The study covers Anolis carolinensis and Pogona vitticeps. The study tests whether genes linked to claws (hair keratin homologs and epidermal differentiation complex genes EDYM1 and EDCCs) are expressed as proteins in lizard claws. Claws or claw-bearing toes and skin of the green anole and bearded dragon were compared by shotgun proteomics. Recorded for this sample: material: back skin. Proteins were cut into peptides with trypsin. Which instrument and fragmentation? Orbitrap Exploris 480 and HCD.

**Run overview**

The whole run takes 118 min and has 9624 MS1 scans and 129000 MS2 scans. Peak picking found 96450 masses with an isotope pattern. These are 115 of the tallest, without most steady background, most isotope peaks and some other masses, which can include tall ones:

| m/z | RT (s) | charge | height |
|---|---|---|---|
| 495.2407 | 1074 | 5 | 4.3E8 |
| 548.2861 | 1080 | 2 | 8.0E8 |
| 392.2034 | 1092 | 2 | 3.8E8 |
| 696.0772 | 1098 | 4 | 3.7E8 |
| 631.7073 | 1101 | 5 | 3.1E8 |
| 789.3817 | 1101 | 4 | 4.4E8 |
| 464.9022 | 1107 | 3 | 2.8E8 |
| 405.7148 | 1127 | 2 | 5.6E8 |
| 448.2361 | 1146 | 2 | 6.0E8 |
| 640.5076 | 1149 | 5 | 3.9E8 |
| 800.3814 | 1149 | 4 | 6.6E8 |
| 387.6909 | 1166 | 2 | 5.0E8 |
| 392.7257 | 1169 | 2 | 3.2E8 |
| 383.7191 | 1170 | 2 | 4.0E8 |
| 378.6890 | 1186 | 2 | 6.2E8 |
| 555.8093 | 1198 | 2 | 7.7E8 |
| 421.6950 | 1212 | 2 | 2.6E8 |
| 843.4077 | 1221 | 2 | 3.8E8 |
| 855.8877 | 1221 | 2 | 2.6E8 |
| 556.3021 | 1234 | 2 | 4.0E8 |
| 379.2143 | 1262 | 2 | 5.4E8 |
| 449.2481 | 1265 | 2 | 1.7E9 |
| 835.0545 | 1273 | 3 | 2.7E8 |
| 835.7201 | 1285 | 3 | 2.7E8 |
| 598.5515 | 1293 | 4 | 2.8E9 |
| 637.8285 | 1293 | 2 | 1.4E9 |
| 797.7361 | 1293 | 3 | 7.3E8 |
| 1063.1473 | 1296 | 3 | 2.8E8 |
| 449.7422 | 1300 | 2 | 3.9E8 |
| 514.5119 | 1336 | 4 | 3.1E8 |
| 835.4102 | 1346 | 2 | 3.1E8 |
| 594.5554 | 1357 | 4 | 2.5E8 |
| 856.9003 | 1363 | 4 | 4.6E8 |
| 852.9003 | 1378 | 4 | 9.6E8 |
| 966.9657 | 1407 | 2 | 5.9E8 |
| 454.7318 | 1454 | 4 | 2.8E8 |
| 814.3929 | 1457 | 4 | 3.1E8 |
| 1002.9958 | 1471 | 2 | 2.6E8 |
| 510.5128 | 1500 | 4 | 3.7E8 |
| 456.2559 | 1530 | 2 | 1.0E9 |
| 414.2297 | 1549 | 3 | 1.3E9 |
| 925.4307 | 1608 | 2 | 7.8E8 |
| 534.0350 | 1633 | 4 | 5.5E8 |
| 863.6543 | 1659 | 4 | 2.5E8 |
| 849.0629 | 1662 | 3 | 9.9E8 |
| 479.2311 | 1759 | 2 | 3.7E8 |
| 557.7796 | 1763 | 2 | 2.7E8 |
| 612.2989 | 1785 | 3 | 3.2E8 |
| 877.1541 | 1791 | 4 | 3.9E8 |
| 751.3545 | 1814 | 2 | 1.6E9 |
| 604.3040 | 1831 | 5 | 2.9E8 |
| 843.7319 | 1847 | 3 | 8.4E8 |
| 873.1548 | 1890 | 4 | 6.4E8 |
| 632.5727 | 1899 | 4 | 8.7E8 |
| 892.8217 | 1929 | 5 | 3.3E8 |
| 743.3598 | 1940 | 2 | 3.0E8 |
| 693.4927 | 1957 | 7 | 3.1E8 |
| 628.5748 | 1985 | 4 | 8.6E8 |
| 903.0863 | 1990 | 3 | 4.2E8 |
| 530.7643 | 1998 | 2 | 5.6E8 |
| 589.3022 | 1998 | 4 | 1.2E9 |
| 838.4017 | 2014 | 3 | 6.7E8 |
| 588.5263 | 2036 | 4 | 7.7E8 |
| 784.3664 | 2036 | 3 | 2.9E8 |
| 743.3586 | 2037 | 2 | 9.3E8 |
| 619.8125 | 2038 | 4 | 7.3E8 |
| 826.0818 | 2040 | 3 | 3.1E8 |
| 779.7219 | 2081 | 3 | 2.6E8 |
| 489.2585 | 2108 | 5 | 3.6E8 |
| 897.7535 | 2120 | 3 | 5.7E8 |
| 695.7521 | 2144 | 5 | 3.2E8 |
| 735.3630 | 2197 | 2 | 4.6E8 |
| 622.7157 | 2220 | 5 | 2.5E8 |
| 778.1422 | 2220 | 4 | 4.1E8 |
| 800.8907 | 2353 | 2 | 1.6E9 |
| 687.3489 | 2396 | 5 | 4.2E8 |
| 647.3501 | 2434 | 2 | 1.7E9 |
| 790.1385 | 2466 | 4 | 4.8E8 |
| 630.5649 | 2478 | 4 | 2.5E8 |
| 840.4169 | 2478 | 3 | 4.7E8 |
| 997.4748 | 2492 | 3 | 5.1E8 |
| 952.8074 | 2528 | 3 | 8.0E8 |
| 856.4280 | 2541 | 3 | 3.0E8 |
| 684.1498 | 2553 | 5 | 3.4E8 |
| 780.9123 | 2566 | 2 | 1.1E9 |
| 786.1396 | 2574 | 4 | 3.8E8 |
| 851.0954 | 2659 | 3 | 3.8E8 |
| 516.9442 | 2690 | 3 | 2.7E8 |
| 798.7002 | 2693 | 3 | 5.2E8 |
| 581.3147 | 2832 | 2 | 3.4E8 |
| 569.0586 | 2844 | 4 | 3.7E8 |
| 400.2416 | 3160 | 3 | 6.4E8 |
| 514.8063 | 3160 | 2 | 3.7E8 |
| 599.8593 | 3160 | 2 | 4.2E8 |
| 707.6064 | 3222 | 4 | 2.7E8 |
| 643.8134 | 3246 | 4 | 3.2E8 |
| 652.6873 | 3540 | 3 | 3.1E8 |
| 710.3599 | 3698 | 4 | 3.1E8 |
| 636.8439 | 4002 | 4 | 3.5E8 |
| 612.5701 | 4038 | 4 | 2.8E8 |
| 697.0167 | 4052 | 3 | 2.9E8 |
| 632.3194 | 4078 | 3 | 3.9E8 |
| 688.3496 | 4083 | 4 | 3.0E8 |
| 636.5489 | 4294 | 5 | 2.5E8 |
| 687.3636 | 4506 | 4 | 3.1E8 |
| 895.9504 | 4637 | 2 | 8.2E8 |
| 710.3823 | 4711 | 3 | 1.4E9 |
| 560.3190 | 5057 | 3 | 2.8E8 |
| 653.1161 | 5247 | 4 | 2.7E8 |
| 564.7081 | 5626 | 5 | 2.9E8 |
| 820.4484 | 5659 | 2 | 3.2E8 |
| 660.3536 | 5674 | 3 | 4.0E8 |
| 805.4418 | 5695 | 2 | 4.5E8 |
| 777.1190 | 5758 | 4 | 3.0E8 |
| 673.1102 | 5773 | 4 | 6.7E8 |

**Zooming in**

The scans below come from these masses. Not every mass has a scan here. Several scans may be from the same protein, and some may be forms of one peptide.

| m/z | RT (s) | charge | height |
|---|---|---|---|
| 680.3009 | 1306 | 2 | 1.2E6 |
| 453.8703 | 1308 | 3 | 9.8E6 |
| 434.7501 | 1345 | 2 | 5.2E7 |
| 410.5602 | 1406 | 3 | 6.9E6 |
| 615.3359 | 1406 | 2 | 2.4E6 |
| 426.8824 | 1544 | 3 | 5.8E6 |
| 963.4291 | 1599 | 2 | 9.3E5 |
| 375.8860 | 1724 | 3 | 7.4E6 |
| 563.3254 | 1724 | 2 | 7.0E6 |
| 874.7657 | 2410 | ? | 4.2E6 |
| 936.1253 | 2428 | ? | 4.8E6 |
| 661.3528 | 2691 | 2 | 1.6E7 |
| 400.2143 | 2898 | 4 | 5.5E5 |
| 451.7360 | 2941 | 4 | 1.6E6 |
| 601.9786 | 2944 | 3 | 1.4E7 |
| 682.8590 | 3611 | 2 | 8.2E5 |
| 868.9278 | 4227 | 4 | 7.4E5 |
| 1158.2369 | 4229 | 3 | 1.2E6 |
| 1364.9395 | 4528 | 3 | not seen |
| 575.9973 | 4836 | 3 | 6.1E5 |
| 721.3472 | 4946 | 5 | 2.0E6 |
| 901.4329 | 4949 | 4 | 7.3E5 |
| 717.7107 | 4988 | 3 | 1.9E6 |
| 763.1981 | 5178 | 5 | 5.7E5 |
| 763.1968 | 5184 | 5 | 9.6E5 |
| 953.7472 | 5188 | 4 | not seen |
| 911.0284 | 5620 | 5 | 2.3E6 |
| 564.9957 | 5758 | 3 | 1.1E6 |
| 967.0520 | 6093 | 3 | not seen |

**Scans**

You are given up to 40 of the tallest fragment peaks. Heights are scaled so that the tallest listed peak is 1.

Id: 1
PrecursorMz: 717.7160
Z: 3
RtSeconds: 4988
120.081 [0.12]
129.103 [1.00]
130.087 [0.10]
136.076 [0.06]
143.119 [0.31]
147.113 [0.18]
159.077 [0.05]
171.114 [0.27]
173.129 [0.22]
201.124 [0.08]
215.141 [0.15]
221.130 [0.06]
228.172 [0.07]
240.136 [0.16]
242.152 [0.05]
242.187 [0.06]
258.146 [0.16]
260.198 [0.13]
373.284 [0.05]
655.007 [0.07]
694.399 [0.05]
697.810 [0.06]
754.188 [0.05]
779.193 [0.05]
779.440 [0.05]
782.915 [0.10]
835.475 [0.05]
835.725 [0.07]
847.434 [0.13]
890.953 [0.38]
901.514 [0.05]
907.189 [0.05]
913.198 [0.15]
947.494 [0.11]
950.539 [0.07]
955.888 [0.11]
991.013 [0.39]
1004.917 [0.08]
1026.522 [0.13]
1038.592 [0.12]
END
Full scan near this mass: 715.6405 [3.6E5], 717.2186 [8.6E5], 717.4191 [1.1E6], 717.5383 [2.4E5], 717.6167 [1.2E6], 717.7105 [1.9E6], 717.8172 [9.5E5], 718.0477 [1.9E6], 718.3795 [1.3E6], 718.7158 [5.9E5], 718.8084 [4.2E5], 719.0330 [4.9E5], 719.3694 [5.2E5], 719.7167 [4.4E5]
Plausible peptides:
1. VASLSEMENYRQELQILK: very strong, 99%
Peak annotations:
mz,ion
147.113,y1
260.198,y2
373.284,y3
782.915,y12++
847.434,y13++
890.953,y14++
947.494,y15++
991.013,y16++
1026.522,y17++
171.114,b2
258.146,b3
129.103,y1-H2O
130.087,y1-NH3
242.187,y2-H2O
240.136,b3-H2O
143.119,a2
159.077,int AS
173.129,int SL-CO
201.124,int SL
242.152,int LQ
136.076,imm(Y)

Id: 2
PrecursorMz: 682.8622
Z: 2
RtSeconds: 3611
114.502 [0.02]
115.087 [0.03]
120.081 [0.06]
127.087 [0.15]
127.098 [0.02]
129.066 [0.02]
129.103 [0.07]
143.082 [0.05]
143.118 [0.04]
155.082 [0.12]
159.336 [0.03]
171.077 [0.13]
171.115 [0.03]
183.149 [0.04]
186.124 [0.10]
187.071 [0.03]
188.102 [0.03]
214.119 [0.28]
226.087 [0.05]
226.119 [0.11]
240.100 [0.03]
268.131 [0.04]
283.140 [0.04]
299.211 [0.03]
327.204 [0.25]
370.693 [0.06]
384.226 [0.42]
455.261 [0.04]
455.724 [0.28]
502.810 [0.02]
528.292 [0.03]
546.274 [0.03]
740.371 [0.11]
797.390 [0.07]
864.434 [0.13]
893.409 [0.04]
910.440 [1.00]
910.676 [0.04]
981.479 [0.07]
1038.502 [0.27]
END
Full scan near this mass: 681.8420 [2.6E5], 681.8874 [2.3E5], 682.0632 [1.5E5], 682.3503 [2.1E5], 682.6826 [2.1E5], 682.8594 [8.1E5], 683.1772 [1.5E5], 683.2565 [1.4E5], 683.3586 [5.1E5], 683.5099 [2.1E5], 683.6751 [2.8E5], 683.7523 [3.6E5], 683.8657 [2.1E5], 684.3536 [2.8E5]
Plausible peptides: none found

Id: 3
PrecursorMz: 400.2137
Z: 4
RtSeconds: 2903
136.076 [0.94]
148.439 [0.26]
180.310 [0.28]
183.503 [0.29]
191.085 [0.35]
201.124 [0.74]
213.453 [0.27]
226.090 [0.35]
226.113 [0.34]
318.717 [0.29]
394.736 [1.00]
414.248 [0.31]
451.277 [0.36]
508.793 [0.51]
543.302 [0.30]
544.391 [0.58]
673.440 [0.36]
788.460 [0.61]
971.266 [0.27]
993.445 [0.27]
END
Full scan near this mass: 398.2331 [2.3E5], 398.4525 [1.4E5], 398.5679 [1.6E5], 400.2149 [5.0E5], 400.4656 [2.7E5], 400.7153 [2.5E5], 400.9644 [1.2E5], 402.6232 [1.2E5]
Plausible peptides:
1. LSMYSDIDELKKR: very strong, 99%
Peak annotations:
mz,ion
544.391,y4
673.440,y5
788.460,y6
394.736,y6++
451.277,y7++
508.793,y8++
201.124,b2
543.302,y9-H2O++
136.076,imm(Y)

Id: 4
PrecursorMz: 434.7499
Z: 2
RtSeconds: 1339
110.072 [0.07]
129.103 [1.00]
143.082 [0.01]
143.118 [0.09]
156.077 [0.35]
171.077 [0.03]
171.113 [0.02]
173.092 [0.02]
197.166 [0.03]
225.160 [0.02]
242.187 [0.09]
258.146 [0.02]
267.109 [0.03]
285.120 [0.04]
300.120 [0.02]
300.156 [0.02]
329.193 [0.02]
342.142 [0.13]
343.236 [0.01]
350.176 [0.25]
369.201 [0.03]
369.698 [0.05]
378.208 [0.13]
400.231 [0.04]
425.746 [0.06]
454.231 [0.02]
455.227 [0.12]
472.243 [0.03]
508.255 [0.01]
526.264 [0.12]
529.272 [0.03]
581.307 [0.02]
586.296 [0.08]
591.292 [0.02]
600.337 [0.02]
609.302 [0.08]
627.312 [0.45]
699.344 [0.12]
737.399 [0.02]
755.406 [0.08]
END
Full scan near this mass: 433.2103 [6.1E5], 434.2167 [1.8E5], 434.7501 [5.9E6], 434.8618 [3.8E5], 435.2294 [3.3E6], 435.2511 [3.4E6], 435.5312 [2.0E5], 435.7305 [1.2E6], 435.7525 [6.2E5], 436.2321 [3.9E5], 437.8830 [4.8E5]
Plausible peptides:
1. IKTALGEH: very strong, 99%
Peak annotations:
mz,ion
156.077,y1
285.120,y2
342.142,y3
455.227,y4
526.264,y5
627.312,y6
755.406,y7
378.208,y7++
242.187,b2
343.236,b3
267.109,y2-H2O
508.255,y5-H2O
609.302,y6-H2O
737.399,y7-H2O
369.201,y7-H2O++
369.698,y7-NH3++
225.160,b2-NH3
425.746,precursor-H2O++
143.118,int LG-CO
171.113,int LG
173.092,int TA
300.156,int LGE
110.072,imm(H)

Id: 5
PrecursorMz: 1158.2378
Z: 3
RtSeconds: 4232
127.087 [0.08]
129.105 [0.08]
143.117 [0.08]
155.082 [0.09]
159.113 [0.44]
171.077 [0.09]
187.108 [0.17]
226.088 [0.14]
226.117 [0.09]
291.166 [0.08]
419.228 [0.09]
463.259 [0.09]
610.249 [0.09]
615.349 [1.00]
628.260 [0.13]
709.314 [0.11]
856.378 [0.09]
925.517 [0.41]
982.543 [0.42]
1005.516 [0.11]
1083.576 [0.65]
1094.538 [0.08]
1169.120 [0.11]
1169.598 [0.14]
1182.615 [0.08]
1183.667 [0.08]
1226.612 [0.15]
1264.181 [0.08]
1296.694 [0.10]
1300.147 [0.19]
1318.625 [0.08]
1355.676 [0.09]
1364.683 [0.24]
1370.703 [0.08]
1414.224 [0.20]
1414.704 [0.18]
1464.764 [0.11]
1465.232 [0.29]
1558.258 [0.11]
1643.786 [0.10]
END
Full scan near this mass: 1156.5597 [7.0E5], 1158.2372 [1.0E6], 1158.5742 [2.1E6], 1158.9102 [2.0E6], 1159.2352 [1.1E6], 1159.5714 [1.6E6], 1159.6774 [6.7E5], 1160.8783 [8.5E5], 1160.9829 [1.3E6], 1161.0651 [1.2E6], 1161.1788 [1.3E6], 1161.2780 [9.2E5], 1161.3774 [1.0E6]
Plausible peptides:
1. SVGDGETVEFDVVEGEKGAEAANVTGPGGVPVQGSK: strong, 90%
Peak annotations:
mz,ion
291.166,y3
419.228,y4
615.349,y6
925.517,y10
463.259,y10++
982.543,y11
1083.576,y12
1296.694,y14
1005.516,y22++
1169.120,y25++
1226.612,y26++
1300.147,y27++
1364.683,y28++
1414.224,y29++
1643.786,y34++
187.108,b2
1355.676,y28-H2O++
226.117,b3-H2O
628.260,b7-H2O
856.378,b9-H2O
159.113,a2
127.087,int GP-CO
155.082,int GP

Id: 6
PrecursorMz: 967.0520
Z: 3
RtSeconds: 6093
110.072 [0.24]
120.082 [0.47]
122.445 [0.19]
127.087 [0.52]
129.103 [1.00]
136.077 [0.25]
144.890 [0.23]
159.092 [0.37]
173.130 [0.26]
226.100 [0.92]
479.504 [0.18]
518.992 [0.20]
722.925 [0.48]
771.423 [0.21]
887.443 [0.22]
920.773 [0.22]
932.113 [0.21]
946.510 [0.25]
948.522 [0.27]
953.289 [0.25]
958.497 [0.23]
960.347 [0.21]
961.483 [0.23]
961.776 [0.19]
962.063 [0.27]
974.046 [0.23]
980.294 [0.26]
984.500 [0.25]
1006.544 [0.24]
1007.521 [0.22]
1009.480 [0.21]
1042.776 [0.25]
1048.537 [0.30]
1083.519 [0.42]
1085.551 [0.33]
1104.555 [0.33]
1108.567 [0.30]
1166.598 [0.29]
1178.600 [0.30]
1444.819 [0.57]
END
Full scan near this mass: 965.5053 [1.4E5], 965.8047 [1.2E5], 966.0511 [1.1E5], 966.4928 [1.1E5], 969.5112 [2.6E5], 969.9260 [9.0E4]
Plausible peptides: no peptide assigned

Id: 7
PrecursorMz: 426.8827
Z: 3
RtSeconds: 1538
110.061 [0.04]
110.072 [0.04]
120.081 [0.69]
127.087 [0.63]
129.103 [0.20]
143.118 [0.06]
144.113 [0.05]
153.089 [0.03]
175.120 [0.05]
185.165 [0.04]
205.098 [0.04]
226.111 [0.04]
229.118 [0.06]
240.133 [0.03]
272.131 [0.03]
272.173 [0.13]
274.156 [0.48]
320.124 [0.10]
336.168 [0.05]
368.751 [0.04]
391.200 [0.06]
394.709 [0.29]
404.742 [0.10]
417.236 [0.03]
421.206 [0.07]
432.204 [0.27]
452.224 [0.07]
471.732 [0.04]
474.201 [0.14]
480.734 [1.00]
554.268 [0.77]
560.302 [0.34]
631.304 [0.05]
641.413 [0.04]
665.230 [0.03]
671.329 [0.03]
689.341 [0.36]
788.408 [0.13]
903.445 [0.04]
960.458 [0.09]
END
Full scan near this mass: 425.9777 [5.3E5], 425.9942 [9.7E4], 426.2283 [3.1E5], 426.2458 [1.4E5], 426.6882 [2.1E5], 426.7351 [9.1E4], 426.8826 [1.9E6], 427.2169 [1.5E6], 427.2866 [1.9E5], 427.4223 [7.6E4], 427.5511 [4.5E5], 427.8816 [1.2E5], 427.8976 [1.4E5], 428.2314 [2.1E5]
Plausible peptides:
1. VM[Oxidation]LISDIDGDGK: weak, 45%
Peak annotations:
mz,ion
560.302,b5
788.408,b7
903.445,b8
960.458,b9
129.103,y1-H2O
421.206,precursor-NH3+++

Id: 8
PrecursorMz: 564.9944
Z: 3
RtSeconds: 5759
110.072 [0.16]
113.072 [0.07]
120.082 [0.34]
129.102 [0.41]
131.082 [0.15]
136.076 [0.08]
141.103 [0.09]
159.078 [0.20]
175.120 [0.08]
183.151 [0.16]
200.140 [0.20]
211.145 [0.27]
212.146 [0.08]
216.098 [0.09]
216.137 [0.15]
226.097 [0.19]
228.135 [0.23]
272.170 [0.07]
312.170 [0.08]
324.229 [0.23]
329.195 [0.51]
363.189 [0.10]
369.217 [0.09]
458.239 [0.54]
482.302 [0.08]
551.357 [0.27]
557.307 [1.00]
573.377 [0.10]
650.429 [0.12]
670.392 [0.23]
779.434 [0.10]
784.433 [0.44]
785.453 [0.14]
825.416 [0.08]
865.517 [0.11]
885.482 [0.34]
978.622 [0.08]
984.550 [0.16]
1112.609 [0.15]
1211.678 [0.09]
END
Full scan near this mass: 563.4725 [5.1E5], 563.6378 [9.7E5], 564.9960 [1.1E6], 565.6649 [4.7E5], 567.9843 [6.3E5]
Plausible peptides:
1. GTPLIVQVTNIVEGPR: very strong, 99%
Peak annotations:
mz,ion
175.120,y1
272.170,y2
329.195,y3
458.239,y4
557.307,y5
670.392,y6
784.433,y7
885.482,y8
984.550,y9
1112.609,y10
1211.678,y11
159.078,b2
369.217,b4
482.302,b5
312.170,y3-NH3
131.082,a2
228.135,a3
183.151,int PL-CO
211.145,int PL
216.098,int TN
324.229,int PLI
551.357,int PLIVQ
650.429,int PLIVQV
212.146,int PL iso1

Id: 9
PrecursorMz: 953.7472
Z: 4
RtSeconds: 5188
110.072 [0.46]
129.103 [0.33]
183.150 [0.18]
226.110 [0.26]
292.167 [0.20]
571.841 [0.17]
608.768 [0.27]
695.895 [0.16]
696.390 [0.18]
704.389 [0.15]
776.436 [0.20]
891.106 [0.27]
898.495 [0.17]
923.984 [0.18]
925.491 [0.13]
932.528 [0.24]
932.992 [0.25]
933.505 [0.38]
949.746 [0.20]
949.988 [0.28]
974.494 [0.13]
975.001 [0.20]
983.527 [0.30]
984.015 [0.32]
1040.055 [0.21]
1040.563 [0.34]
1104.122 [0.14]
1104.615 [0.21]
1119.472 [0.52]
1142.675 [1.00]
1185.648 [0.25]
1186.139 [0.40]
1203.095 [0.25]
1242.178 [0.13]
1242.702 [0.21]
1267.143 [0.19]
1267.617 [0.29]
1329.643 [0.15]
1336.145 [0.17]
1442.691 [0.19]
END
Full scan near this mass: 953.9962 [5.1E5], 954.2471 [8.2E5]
Plausible peptides:
1. IRSDC[Carbamidomethyl]EETQPLIYKITGEGVDQHPIGVFVINQR: strong, 90%
Peak annotations:
mz,ion
776.436,y6
932.528,y8
1142.675,y10
571.841,y10++
704.389,y12++
932.992,y17++
983.527,y18++
1040.055,y19++
1185.648,y21++
1242.178,y22++
898.495,y24+++
1119.472,b9
608.768,b10++
1442.691,b12
923.984,b15++
974.494,b16++
1203.095,b21++
695.895,y12-NH3++
975.001,y18-NH3++
292.167,int YK
110.072,imm(H)
1040.563,y19++ iso1

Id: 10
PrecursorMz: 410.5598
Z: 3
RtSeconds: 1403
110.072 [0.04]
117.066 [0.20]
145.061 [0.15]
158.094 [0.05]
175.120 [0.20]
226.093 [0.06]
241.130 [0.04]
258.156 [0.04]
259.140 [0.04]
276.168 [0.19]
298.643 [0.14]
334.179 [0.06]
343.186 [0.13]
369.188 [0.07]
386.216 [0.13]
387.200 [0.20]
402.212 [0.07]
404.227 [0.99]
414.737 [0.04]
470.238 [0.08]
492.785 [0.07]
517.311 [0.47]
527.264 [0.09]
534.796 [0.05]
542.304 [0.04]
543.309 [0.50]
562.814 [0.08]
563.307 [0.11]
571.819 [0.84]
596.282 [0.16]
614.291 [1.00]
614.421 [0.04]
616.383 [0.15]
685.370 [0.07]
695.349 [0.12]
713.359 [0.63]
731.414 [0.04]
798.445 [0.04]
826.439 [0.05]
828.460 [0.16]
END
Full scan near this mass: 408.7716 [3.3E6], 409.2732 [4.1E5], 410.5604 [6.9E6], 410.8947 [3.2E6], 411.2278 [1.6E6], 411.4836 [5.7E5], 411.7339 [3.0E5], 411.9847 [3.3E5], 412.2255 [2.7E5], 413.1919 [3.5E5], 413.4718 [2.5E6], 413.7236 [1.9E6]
Plausible peptides:
1. SGTRPDVIQTR: very strong, 99%
Peak annotations:
mz,ion
175.120,y1
276.168,y2
404.227,y3
517.311,y4
616.383,y5
731.414,y6
828.460,y7
414.737,y7++
492.785,y8++
543.309,y9++
571.819,y10++
145.061,b2
402.212,b4
614.291,b6
713.359,b7
826.439,b8
158.094,y1-NH3
258.156,y2-H2O
259.140,y2-NH3
386.216,y3-H2O
387.200,y3-NH3
534.796,y9-NH3++
562.814,y10-H2O++
563.307,y10-NH3++
241.130,b5-H2O++
596.282,b6-H2O
298.643,b6-H2O++
695.349,b7-H2O
117.066,a2
685.370,a7
798.445,a8
369.188,int RPD
470.238,int TRPD

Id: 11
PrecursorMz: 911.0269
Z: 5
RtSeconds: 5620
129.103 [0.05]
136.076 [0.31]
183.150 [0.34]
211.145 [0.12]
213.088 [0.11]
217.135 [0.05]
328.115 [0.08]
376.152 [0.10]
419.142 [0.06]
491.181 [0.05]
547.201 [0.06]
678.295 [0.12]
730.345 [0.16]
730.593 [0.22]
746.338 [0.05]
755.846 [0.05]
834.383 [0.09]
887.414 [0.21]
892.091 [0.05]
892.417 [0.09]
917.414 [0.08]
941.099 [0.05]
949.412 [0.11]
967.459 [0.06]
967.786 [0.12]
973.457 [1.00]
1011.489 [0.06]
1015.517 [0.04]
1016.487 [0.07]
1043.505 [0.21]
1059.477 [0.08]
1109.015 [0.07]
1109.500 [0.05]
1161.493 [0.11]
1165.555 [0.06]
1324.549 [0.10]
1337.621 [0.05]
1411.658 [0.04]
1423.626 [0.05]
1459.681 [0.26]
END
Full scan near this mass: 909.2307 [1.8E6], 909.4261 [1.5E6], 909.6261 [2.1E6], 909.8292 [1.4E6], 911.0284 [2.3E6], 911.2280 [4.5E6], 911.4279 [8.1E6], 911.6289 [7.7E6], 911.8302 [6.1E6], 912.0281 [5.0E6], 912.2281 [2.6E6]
Plausible peptides:
1. EC[Carbamidomethyl]FAGLGVDPDYVPIPFNTELVHFHADYC[Carbamidomethyl]TAKPEEQQEK: strong, 90%
Peak annotations:
mz,ion
887.414,y7
1015.517,y8
755.846,y12++
917.414,y15++
1059.477,y17++
1109.015,y18++
1165.555,y19++
1337.621,y22++
892.091,y22+++
941.099,y23+++
1459.681,y24++
973.457,y24+++
1043.505,y26+++
678.295,b6
834.383,b8
949.412,b9
1161.493,b11
1324.549,b12
1423.626,b13
129.103,y1-H2O
419.142,b3-H2O
547.201,b5-H2O
183.150,int PI-CO
211.145,int PI
213.088,int DP
328.115,int DPD
376.152,int PDY
491.181,int DPDY
136.076,imm(Y)

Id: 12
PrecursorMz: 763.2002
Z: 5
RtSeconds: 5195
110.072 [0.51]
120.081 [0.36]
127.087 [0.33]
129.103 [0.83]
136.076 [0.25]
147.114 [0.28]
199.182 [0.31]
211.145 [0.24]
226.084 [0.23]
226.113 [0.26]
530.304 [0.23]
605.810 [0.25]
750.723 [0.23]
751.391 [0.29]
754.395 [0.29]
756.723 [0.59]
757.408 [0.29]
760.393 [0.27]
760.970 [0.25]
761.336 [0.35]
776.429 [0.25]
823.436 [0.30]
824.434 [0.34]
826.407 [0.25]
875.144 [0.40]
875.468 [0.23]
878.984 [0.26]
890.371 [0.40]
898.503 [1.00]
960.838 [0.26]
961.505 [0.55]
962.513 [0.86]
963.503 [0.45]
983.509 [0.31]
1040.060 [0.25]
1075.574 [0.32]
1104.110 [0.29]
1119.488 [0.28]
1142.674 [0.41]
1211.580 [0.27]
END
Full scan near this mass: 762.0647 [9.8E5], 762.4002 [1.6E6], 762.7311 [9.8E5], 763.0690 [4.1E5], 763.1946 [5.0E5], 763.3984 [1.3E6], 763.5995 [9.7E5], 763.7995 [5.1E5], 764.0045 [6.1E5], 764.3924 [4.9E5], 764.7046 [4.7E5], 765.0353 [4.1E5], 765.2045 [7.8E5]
The same neutral mass as scan 9, at another charge and at about the same time. Recurring here: that scan's b9, y6, y10, y18++, y19++ and y24+++.
Plausible peptides:
1. IRSDC[Carbamidomethyl]EETQPLIYKITGEGVDQHPIGVFVINQR: strong, 90%
Peak annotations:
mz,ion
530.304,y4
776.429,y6
1142.674,y10
983.509,y18++
1040.060,y19++
1104.110,y20++
898.503,y24+++
761.336,b6
890.371,b7
1119.488,b9
127.087,b2-NH3++
110.072,imm(H)
120.081,imm(F)
136.076,imm(Y)

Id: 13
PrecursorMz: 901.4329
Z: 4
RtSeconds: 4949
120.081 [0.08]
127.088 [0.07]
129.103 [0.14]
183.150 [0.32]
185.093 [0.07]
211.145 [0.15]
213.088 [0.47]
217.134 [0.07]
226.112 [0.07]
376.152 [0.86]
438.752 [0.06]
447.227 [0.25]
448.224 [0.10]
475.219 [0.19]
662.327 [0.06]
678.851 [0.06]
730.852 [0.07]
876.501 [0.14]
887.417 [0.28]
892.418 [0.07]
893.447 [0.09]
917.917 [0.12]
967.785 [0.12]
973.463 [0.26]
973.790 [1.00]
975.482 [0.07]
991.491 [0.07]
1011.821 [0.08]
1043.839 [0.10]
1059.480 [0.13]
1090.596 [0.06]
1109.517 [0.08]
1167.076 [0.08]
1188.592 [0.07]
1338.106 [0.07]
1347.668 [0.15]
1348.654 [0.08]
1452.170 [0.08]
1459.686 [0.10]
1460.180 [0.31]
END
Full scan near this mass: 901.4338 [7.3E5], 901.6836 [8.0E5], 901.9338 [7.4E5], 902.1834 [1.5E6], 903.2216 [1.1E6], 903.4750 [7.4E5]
Against scan 11, this peptide measures about 948.40 Da lighter. The peaks in common include that scan's y7, y17++, y24++ and y24+++. Shifted by that mass: that scan's b12 to 376.152 (b3 here), b13 to 475.219 (b4 here).
Plausible peptides:
1. PDYVPIPFNTELVHFHADYC[Carbamidomethyl]TAKPEEQQEK: weak, 60%
Peak annotations:
mz,ion
887.417,y7
1059.480,y17++
1459.686,y24++
973.463,y24+++
213.088,b2
376.152,b3
475.219,b4
129.103,y1-H2O
185.093,a2
447.227,a4
120.081,imm(F)
1460.180,y24++ iso1

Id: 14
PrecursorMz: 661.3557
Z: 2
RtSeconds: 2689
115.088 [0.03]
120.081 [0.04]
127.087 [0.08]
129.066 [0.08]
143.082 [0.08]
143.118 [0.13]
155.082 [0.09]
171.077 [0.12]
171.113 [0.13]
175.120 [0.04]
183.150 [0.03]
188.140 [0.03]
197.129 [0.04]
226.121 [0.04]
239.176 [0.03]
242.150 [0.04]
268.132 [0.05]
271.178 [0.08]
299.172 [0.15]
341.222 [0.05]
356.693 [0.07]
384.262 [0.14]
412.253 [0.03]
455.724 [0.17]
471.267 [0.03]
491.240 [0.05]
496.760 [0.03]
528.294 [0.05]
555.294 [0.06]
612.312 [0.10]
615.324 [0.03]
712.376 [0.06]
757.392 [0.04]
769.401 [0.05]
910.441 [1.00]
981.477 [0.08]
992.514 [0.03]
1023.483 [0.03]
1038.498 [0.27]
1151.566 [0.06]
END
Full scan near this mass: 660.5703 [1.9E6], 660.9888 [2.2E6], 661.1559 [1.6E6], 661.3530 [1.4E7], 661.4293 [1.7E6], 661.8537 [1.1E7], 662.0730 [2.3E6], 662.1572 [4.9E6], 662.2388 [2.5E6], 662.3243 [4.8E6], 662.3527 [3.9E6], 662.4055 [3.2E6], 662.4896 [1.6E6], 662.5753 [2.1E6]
Plausible peptides: unassigned

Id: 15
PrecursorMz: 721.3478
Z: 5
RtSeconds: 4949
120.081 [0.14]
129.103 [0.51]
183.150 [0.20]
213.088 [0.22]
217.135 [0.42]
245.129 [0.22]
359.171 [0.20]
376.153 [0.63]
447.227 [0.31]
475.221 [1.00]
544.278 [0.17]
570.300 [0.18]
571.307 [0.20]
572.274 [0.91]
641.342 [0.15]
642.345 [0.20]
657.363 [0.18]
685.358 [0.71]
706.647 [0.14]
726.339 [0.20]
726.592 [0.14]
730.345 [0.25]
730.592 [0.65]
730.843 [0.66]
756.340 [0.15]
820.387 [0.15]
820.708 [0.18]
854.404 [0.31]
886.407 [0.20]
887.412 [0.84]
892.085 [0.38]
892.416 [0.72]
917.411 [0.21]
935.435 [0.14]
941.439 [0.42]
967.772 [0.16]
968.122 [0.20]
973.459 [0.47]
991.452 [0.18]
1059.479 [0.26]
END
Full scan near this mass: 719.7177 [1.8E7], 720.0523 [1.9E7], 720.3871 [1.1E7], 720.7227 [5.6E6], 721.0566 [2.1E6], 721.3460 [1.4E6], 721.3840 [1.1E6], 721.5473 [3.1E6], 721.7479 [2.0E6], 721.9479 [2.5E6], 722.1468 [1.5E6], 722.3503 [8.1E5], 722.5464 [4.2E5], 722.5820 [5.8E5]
Against scan 11, the neutral mass is about 948.40 Da lighter. Shared peaks include that scan's y7, y15++, y17++, y22+++ and y24+++. Shifted by that mass: that scan's b12 to 376.153 (b3 here), b13 to 475.221 (b4 here).
Plausible peptides:
1. PDYVPIPFNTELVHFHADYC[Carbamidomethyl]TAKPEEQQEK: strong, 90%
Peak annotations:
mz,ion
887.412,y7
917.411,y15++
1059.479,y17++
706.647,y17+++
820.387,y20+++
892.085,y22+++
973.459,y24+++
213.088,b2
376.153,b3
475.221,b4
572.274,b5
685.358,b6
129.103,y1-H2O
447.227,a4
544.278,a5
657.363,a6
217.135,int PF-CO
245.129,int PF
359.171,int PFN
120.081,imm(F)
892.416,y22+++ iso1

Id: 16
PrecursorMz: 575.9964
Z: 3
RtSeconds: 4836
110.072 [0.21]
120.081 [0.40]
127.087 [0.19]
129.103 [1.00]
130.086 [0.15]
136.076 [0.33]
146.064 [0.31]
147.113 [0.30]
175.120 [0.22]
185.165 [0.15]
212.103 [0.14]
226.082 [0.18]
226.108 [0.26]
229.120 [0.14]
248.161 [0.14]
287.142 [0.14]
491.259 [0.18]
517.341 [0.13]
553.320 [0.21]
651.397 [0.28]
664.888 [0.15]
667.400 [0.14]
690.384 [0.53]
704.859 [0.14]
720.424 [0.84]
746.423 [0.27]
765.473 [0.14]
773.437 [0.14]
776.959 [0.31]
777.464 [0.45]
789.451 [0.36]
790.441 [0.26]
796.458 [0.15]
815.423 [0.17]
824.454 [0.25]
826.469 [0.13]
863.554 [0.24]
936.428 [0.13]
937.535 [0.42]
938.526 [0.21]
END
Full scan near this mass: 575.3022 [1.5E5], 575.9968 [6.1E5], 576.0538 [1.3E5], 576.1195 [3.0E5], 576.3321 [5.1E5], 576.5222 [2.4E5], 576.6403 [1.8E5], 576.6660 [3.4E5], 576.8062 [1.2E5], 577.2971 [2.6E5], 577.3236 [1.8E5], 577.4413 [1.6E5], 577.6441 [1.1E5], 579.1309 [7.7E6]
Plausible peptides:
1. [Acetyl]-MLGQRPVLVLSQNTK: very strong, 99%
Peak annotations:
mz,ion
147.113,y1
248.161,y2
690.384,y6
789.451,y7
720.424,y13++
776.959,y14++
287.142,b2
824.454,b7
937.535,b8
790.441,b14++
129.103,y1-H2O
130.086,y1-NH3
146.064,a1
796.458,a7
777.464,y14++ iso1

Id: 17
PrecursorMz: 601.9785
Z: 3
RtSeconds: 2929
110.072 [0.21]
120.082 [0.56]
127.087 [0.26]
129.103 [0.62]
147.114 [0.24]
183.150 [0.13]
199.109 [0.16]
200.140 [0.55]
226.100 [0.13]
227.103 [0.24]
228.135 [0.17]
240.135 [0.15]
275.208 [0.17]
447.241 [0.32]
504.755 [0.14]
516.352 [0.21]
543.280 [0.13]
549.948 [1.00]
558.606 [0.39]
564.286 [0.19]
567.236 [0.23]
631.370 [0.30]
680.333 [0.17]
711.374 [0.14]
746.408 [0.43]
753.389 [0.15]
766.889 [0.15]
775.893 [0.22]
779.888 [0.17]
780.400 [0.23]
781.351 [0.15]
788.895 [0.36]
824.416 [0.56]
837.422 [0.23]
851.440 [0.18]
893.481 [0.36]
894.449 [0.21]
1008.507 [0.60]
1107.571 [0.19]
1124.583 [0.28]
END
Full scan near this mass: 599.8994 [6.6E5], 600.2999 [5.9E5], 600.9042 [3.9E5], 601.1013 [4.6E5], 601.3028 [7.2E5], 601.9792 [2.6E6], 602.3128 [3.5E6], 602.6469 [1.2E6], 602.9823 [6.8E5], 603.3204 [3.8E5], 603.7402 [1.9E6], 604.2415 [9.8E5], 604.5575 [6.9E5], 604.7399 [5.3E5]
Plausible peptides:
1. NIAPFHSSVASQYQVR: strong, 90%
Peak annotations:
mz,ion
780.400,y6
851.440,y7
1124.583,y10
753.389,y13++
788.895,y14++
228.135,b2
779.888,y14-H2O++
200.140,a2
110.072,imm(H)
120.082,imm(F)

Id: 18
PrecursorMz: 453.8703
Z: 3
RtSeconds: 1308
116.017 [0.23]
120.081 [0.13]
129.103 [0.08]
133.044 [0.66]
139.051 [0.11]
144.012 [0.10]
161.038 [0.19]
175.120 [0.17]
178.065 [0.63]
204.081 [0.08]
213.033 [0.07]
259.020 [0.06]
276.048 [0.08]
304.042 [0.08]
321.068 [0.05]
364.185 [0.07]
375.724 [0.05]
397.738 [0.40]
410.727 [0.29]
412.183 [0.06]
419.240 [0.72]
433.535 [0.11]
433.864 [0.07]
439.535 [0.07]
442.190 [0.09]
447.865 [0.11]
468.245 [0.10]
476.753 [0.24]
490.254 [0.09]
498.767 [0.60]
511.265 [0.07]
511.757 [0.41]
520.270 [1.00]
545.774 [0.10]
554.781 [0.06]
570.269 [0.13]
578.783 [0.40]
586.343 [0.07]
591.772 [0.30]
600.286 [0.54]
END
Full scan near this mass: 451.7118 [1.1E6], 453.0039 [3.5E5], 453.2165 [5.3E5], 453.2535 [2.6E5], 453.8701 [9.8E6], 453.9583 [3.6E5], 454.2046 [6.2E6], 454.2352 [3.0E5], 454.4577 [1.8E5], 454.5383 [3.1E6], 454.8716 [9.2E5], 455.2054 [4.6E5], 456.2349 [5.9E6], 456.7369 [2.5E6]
Plausible peptides:
1. C[Carbamidomethyl]C[Carbamidomethyl]SDSFTK[Carbamyl]RR: strong, 85%
Peak annotations:
mz,ion
175.120,y1
375.724,y5++
419.240,y6++
476.753,y7++
520.270,y8++
600.286,y9++
321.068,b2
586.343,y4-NH3
410.727,y6-NH3++
468.245,y7-NH3++
511.265,y8-H2O++
511.757,y8-NH3++
591.772,y9-NH3++
133.044,a1
447.865,precursor-H2O+++
120.081,imm(F)

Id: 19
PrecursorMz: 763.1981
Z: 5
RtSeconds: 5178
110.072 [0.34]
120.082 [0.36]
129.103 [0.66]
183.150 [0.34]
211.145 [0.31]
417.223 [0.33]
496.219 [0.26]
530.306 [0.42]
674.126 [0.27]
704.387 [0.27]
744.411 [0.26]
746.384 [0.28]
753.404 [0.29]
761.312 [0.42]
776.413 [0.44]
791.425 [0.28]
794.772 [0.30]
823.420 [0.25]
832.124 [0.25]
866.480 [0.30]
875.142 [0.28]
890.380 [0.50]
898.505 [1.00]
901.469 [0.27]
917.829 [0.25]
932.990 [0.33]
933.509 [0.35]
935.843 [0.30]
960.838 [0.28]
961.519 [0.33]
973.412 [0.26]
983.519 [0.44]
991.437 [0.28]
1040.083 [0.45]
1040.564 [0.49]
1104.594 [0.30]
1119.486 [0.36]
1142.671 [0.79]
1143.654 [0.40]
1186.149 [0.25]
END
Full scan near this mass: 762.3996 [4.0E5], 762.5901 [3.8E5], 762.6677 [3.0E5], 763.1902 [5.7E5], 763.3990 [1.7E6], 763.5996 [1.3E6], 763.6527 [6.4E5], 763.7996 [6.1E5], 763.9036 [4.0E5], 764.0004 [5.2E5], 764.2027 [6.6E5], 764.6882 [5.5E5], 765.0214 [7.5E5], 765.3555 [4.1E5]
Same neutral mass as scan 9, at another charge and at about the same time. The peaks in common include that scan's b9, y10, y12++, y17++, y18++ and y24+++.
Plausible peptides:
1. IRSDC[Carbamidomethyl]EETQPLIYKITGEGVDQHPIGVFVINQR: strong, 90%
Peak annotations:
mz,ion
417.223,y3
530.306,y4
1142.671,y10
704.387,y12++
932.990,y17++
983.519,y18++
898.505,y24+++
761.312,b6
890.380,b7
991.437,b8
496.219,b8++
1119.486,b9
753.404,y13-NH3++
973.412,b8-H2O
183.150,int PL-CO
211.145,int PL
110.072,imm(H)
120.082,imm(F)

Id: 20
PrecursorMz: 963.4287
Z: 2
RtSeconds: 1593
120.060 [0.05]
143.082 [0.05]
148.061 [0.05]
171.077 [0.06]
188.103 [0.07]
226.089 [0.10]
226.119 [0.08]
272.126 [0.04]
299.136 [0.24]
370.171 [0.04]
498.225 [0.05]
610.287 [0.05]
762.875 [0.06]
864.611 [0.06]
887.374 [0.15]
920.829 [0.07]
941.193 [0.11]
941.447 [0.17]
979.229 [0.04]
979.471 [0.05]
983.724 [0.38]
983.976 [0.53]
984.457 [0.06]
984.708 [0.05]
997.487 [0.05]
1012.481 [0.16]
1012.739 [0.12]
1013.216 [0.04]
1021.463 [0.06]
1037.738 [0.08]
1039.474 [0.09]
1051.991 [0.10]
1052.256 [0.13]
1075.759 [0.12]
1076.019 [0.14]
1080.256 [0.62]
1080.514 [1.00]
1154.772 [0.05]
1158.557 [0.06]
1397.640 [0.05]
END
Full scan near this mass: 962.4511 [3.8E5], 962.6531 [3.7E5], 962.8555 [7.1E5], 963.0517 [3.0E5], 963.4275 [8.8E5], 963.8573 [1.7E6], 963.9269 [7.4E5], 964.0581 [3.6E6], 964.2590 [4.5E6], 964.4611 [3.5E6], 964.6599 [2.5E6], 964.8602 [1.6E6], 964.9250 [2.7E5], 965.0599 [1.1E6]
Plausible peptides:
1. AAEPPAENTSAPEAEQGGAE: weak, 60%
Peak annotations:
mz,ion
148.061,y1
887.374,y9
143.082,b2
272.126,b3
1039.474,b11
1021.463,b11-H2O

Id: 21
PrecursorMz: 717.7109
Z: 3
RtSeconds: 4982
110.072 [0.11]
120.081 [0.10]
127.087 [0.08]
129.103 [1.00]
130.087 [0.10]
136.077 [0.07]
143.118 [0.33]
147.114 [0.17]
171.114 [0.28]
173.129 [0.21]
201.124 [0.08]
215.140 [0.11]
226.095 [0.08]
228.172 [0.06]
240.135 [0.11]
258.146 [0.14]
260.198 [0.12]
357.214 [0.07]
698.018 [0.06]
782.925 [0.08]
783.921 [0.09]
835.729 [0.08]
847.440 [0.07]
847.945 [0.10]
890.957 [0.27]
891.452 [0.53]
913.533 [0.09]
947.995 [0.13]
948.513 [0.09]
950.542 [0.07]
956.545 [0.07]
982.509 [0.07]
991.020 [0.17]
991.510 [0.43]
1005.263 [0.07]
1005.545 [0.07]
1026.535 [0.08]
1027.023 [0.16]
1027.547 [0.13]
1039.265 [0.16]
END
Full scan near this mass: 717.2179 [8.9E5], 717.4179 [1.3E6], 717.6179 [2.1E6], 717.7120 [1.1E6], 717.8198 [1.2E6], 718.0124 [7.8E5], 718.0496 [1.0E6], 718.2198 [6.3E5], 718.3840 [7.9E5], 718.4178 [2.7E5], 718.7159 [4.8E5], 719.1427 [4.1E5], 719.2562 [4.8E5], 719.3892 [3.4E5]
Same precursor as scan 1 and at about the same time. The peaks in common include scan 1's b3, y1, y2, y12++, y13++, y14++, y16++ and y17++.
Plausible peptides:
1. VASLSEMENYRQELQILK: strong, 90%
Peak annotations:
mz,ion
147.114,y1
260.198,y2
782.925,y12++
847.440,y13++
890.957,y14++
991.020,y16++
1026.535,y17++
171.114,b2
258.146,b3
129.103,y1-H2O
130.087,y1-NH3
982.509,y16-NH3++
240.135,b3-H2O
143.118,a2
136.077,imm(Y)
847.945,y13++ iso1
891.452,y14++ iso1

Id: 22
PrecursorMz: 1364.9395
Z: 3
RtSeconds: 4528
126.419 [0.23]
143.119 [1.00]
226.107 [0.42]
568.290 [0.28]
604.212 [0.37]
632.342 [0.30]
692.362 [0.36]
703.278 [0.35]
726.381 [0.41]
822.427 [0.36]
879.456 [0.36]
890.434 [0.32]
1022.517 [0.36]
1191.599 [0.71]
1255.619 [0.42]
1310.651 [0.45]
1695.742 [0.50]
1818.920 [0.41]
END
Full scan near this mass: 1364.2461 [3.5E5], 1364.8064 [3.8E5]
Plausible peptides: unknown

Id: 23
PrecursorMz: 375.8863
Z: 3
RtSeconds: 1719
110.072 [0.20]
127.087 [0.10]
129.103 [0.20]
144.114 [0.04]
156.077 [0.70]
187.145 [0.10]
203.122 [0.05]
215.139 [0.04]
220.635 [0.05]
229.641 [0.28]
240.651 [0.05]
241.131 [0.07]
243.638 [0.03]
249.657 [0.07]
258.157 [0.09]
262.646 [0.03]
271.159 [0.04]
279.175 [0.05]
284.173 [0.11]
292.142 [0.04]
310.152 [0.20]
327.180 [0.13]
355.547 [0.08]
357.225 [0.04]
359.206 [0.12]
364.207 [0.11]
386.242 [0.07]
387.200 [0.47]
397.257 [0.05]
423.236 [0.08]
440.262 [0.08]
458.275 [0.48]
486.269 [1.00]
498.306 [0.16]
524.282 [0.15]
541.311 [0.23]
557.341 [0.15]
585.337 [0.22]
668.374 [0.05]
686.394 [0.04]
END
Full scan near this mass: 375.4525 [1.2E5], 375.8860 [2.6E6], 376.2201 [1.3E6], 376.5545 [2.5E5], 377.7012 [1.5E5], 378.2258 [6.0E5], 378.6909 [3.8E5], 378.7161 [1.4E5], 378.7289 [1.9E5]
Plausible peptides:
1. TREAVATLHK: strong, 85%
2. TREVAATLHK: very weak, 10%
Peak annotations for the first candidate:
mz,ion
284.173,y2
397.257,y3
498.306,y4
249.657,y4++
258.157,b2
387.200,b3
129.103,y1-H2O
240.651,y4-H2O++
241.131,b2-NH3
359.206,a3
423.236,int ATLH
110.072,imm(H)

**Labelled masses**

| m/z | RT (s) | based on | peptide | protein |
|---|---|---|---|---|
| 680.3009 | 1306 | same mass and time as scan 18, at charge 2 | C[Carbamidomethyl]C[Carbamidomethyl]SDSFTK[Carbamyl]RR | Alpha-fetoprotein-like (A0A6J0V7Y0) |
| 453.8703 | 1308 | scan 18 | C[Carbamidomethyl]C[Carbamidomethyl]SDSFTK[Carbamyl]RR | Alpha-fetoprotein-like (A0A6J0V7Y0) |
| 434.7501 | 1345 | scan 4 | IKTALGEH | Alpha-fetoprotein-like (A0A6J0V7Y0) |
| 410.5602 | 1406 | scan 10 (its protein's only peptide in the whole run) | SGTRPDVIQTR | Glutathione S-transferase (A0ABM5G7G2) (rests on one peptide) |
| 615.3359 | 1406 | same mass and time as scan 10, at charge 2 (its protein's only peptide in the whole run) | SGTRPDVIQTR | Glutathione S-transferase (A0ABM5G7G2) (rests on one peptide) |
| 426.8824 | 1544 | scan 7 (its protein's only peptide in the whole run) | VM[Oxidation]LISDIDGDGK (only a guess) | ITFG2, if the peptide is right (rests on one peptide) |
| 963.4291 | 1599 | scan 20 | AAEPPAENTSAPEAEQGGAE (uncertain) | YBX1, if the peptide is right |
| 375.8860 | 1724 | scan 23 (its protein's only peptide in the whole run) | TREAVATLHK | STAG1 (rests on one peptide) |
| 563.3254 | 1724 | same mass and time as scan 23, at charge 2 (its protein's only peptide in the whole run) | TREAVATLHK | STAG1 (rests on one peptide) |
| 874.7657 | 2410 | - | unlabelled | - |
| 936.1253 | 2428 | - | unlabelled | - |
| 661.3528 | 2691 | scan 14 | unlabelled | - |
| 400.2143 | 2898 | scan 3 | LSMYSDIDELKKR | CKAP4 |
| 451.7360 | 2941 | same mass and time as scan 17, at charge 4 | NIAPFHSSVASQYQVR | Desmoglein-4-like (A0ABM5GBF2) |
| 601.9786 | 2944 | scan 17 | NIAPFHSSVASQYQVR | Desmoglein-4-like (A0ABM5GBF2) |
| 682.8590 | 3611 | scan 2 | unlabelled | - |
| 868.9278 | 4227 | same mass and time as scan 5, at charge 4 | SVGDGETVEFDVVEGEKGAEAANVTGPGGVPVQGSK | YBX1 |
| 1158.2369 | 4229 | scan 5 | SVGDGETVEFDVVEGEKGAEAANVTGPGGVPVQGSK | YBX1 |
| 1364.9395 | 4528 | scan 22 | unlabelled | - |
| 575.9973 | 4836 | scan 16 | [Acetyl]-MLGQRPVLVLSQNTK | CCT3 |
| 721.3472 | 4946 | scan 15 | PDYVPIPFNTELVHFHADYC[Carbamidomethyl]TAKPEEQQEK | Alpha-fetoprotein-like (A0A6J0V7Y0) |
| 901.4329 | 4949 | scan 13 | PDYVPIPFNTELVHFHADYC[Carbamidomethyl]TAKPEEQQEK (uncertain) | Alpha-fetoprotein-like (A0A6J0V7Y0), if the peptide is right |
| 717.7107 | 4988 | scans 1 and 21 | VASLSEMENYRQELQILK | CKAP4 |
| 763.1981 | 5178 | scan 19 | IRSDC[Carbamidomethyl]EETQPLIYKITGEGVDQHPIGVFVINQR | Desmoglein-4-like (A0ABM5GBF2) |
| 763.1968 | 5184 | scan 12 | IRSDC[Carbamidomethyl]EETQPLIYKITGEGVDQHPIGVFVINQR | Desmoglein-4-like (A0ABM5GBF2) |
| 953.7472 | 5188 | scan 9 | IRSDC[Carbamidomethyl]EETQPLIYKITGEGVDQHPIGVFVINQR | Desmoglein-4-like (A0ABM5GBF2) |
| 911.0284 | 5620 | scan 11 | EC[Carbamidomethyl]FAGLGVDPDYVPIPFNTELVHFHADYC[Carbamidomethyl]TAKPEEQQEK | Alpha-fetoprotein-like (A0A6J0V7Y0) |
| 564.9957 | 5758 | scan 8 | GTPLIVQVTNIVEGPR | Desmoglein-4-like (A0ABM5GBF2) |
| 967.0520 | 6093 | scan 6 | unlabelled | - |

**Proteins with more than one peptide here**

- Scans 1, 3 and 21: 2 peptides of Cytoskeleton-associated protein 4 (CKAP4, A0A6J0UGP7). These scans cover residues 235-252 and 437-449 of its 563 residues.
- Scans 4, 11, 15 and 18: 4 peptides of Alpha-fetoprotein-like (LOC110089918, A0A6J0V7Y0). These scans cover residues 503-551 and 606-613 of its 613 residues. Scan 13 may belong here too.
- Scans 8, 9, 12, 17 and 19: 3 peptides of Desmoglein-4-like (LOC110077646, A0ABM5GBF2). These scans cover residues 73-105 and 353-384 of its 1246 residues.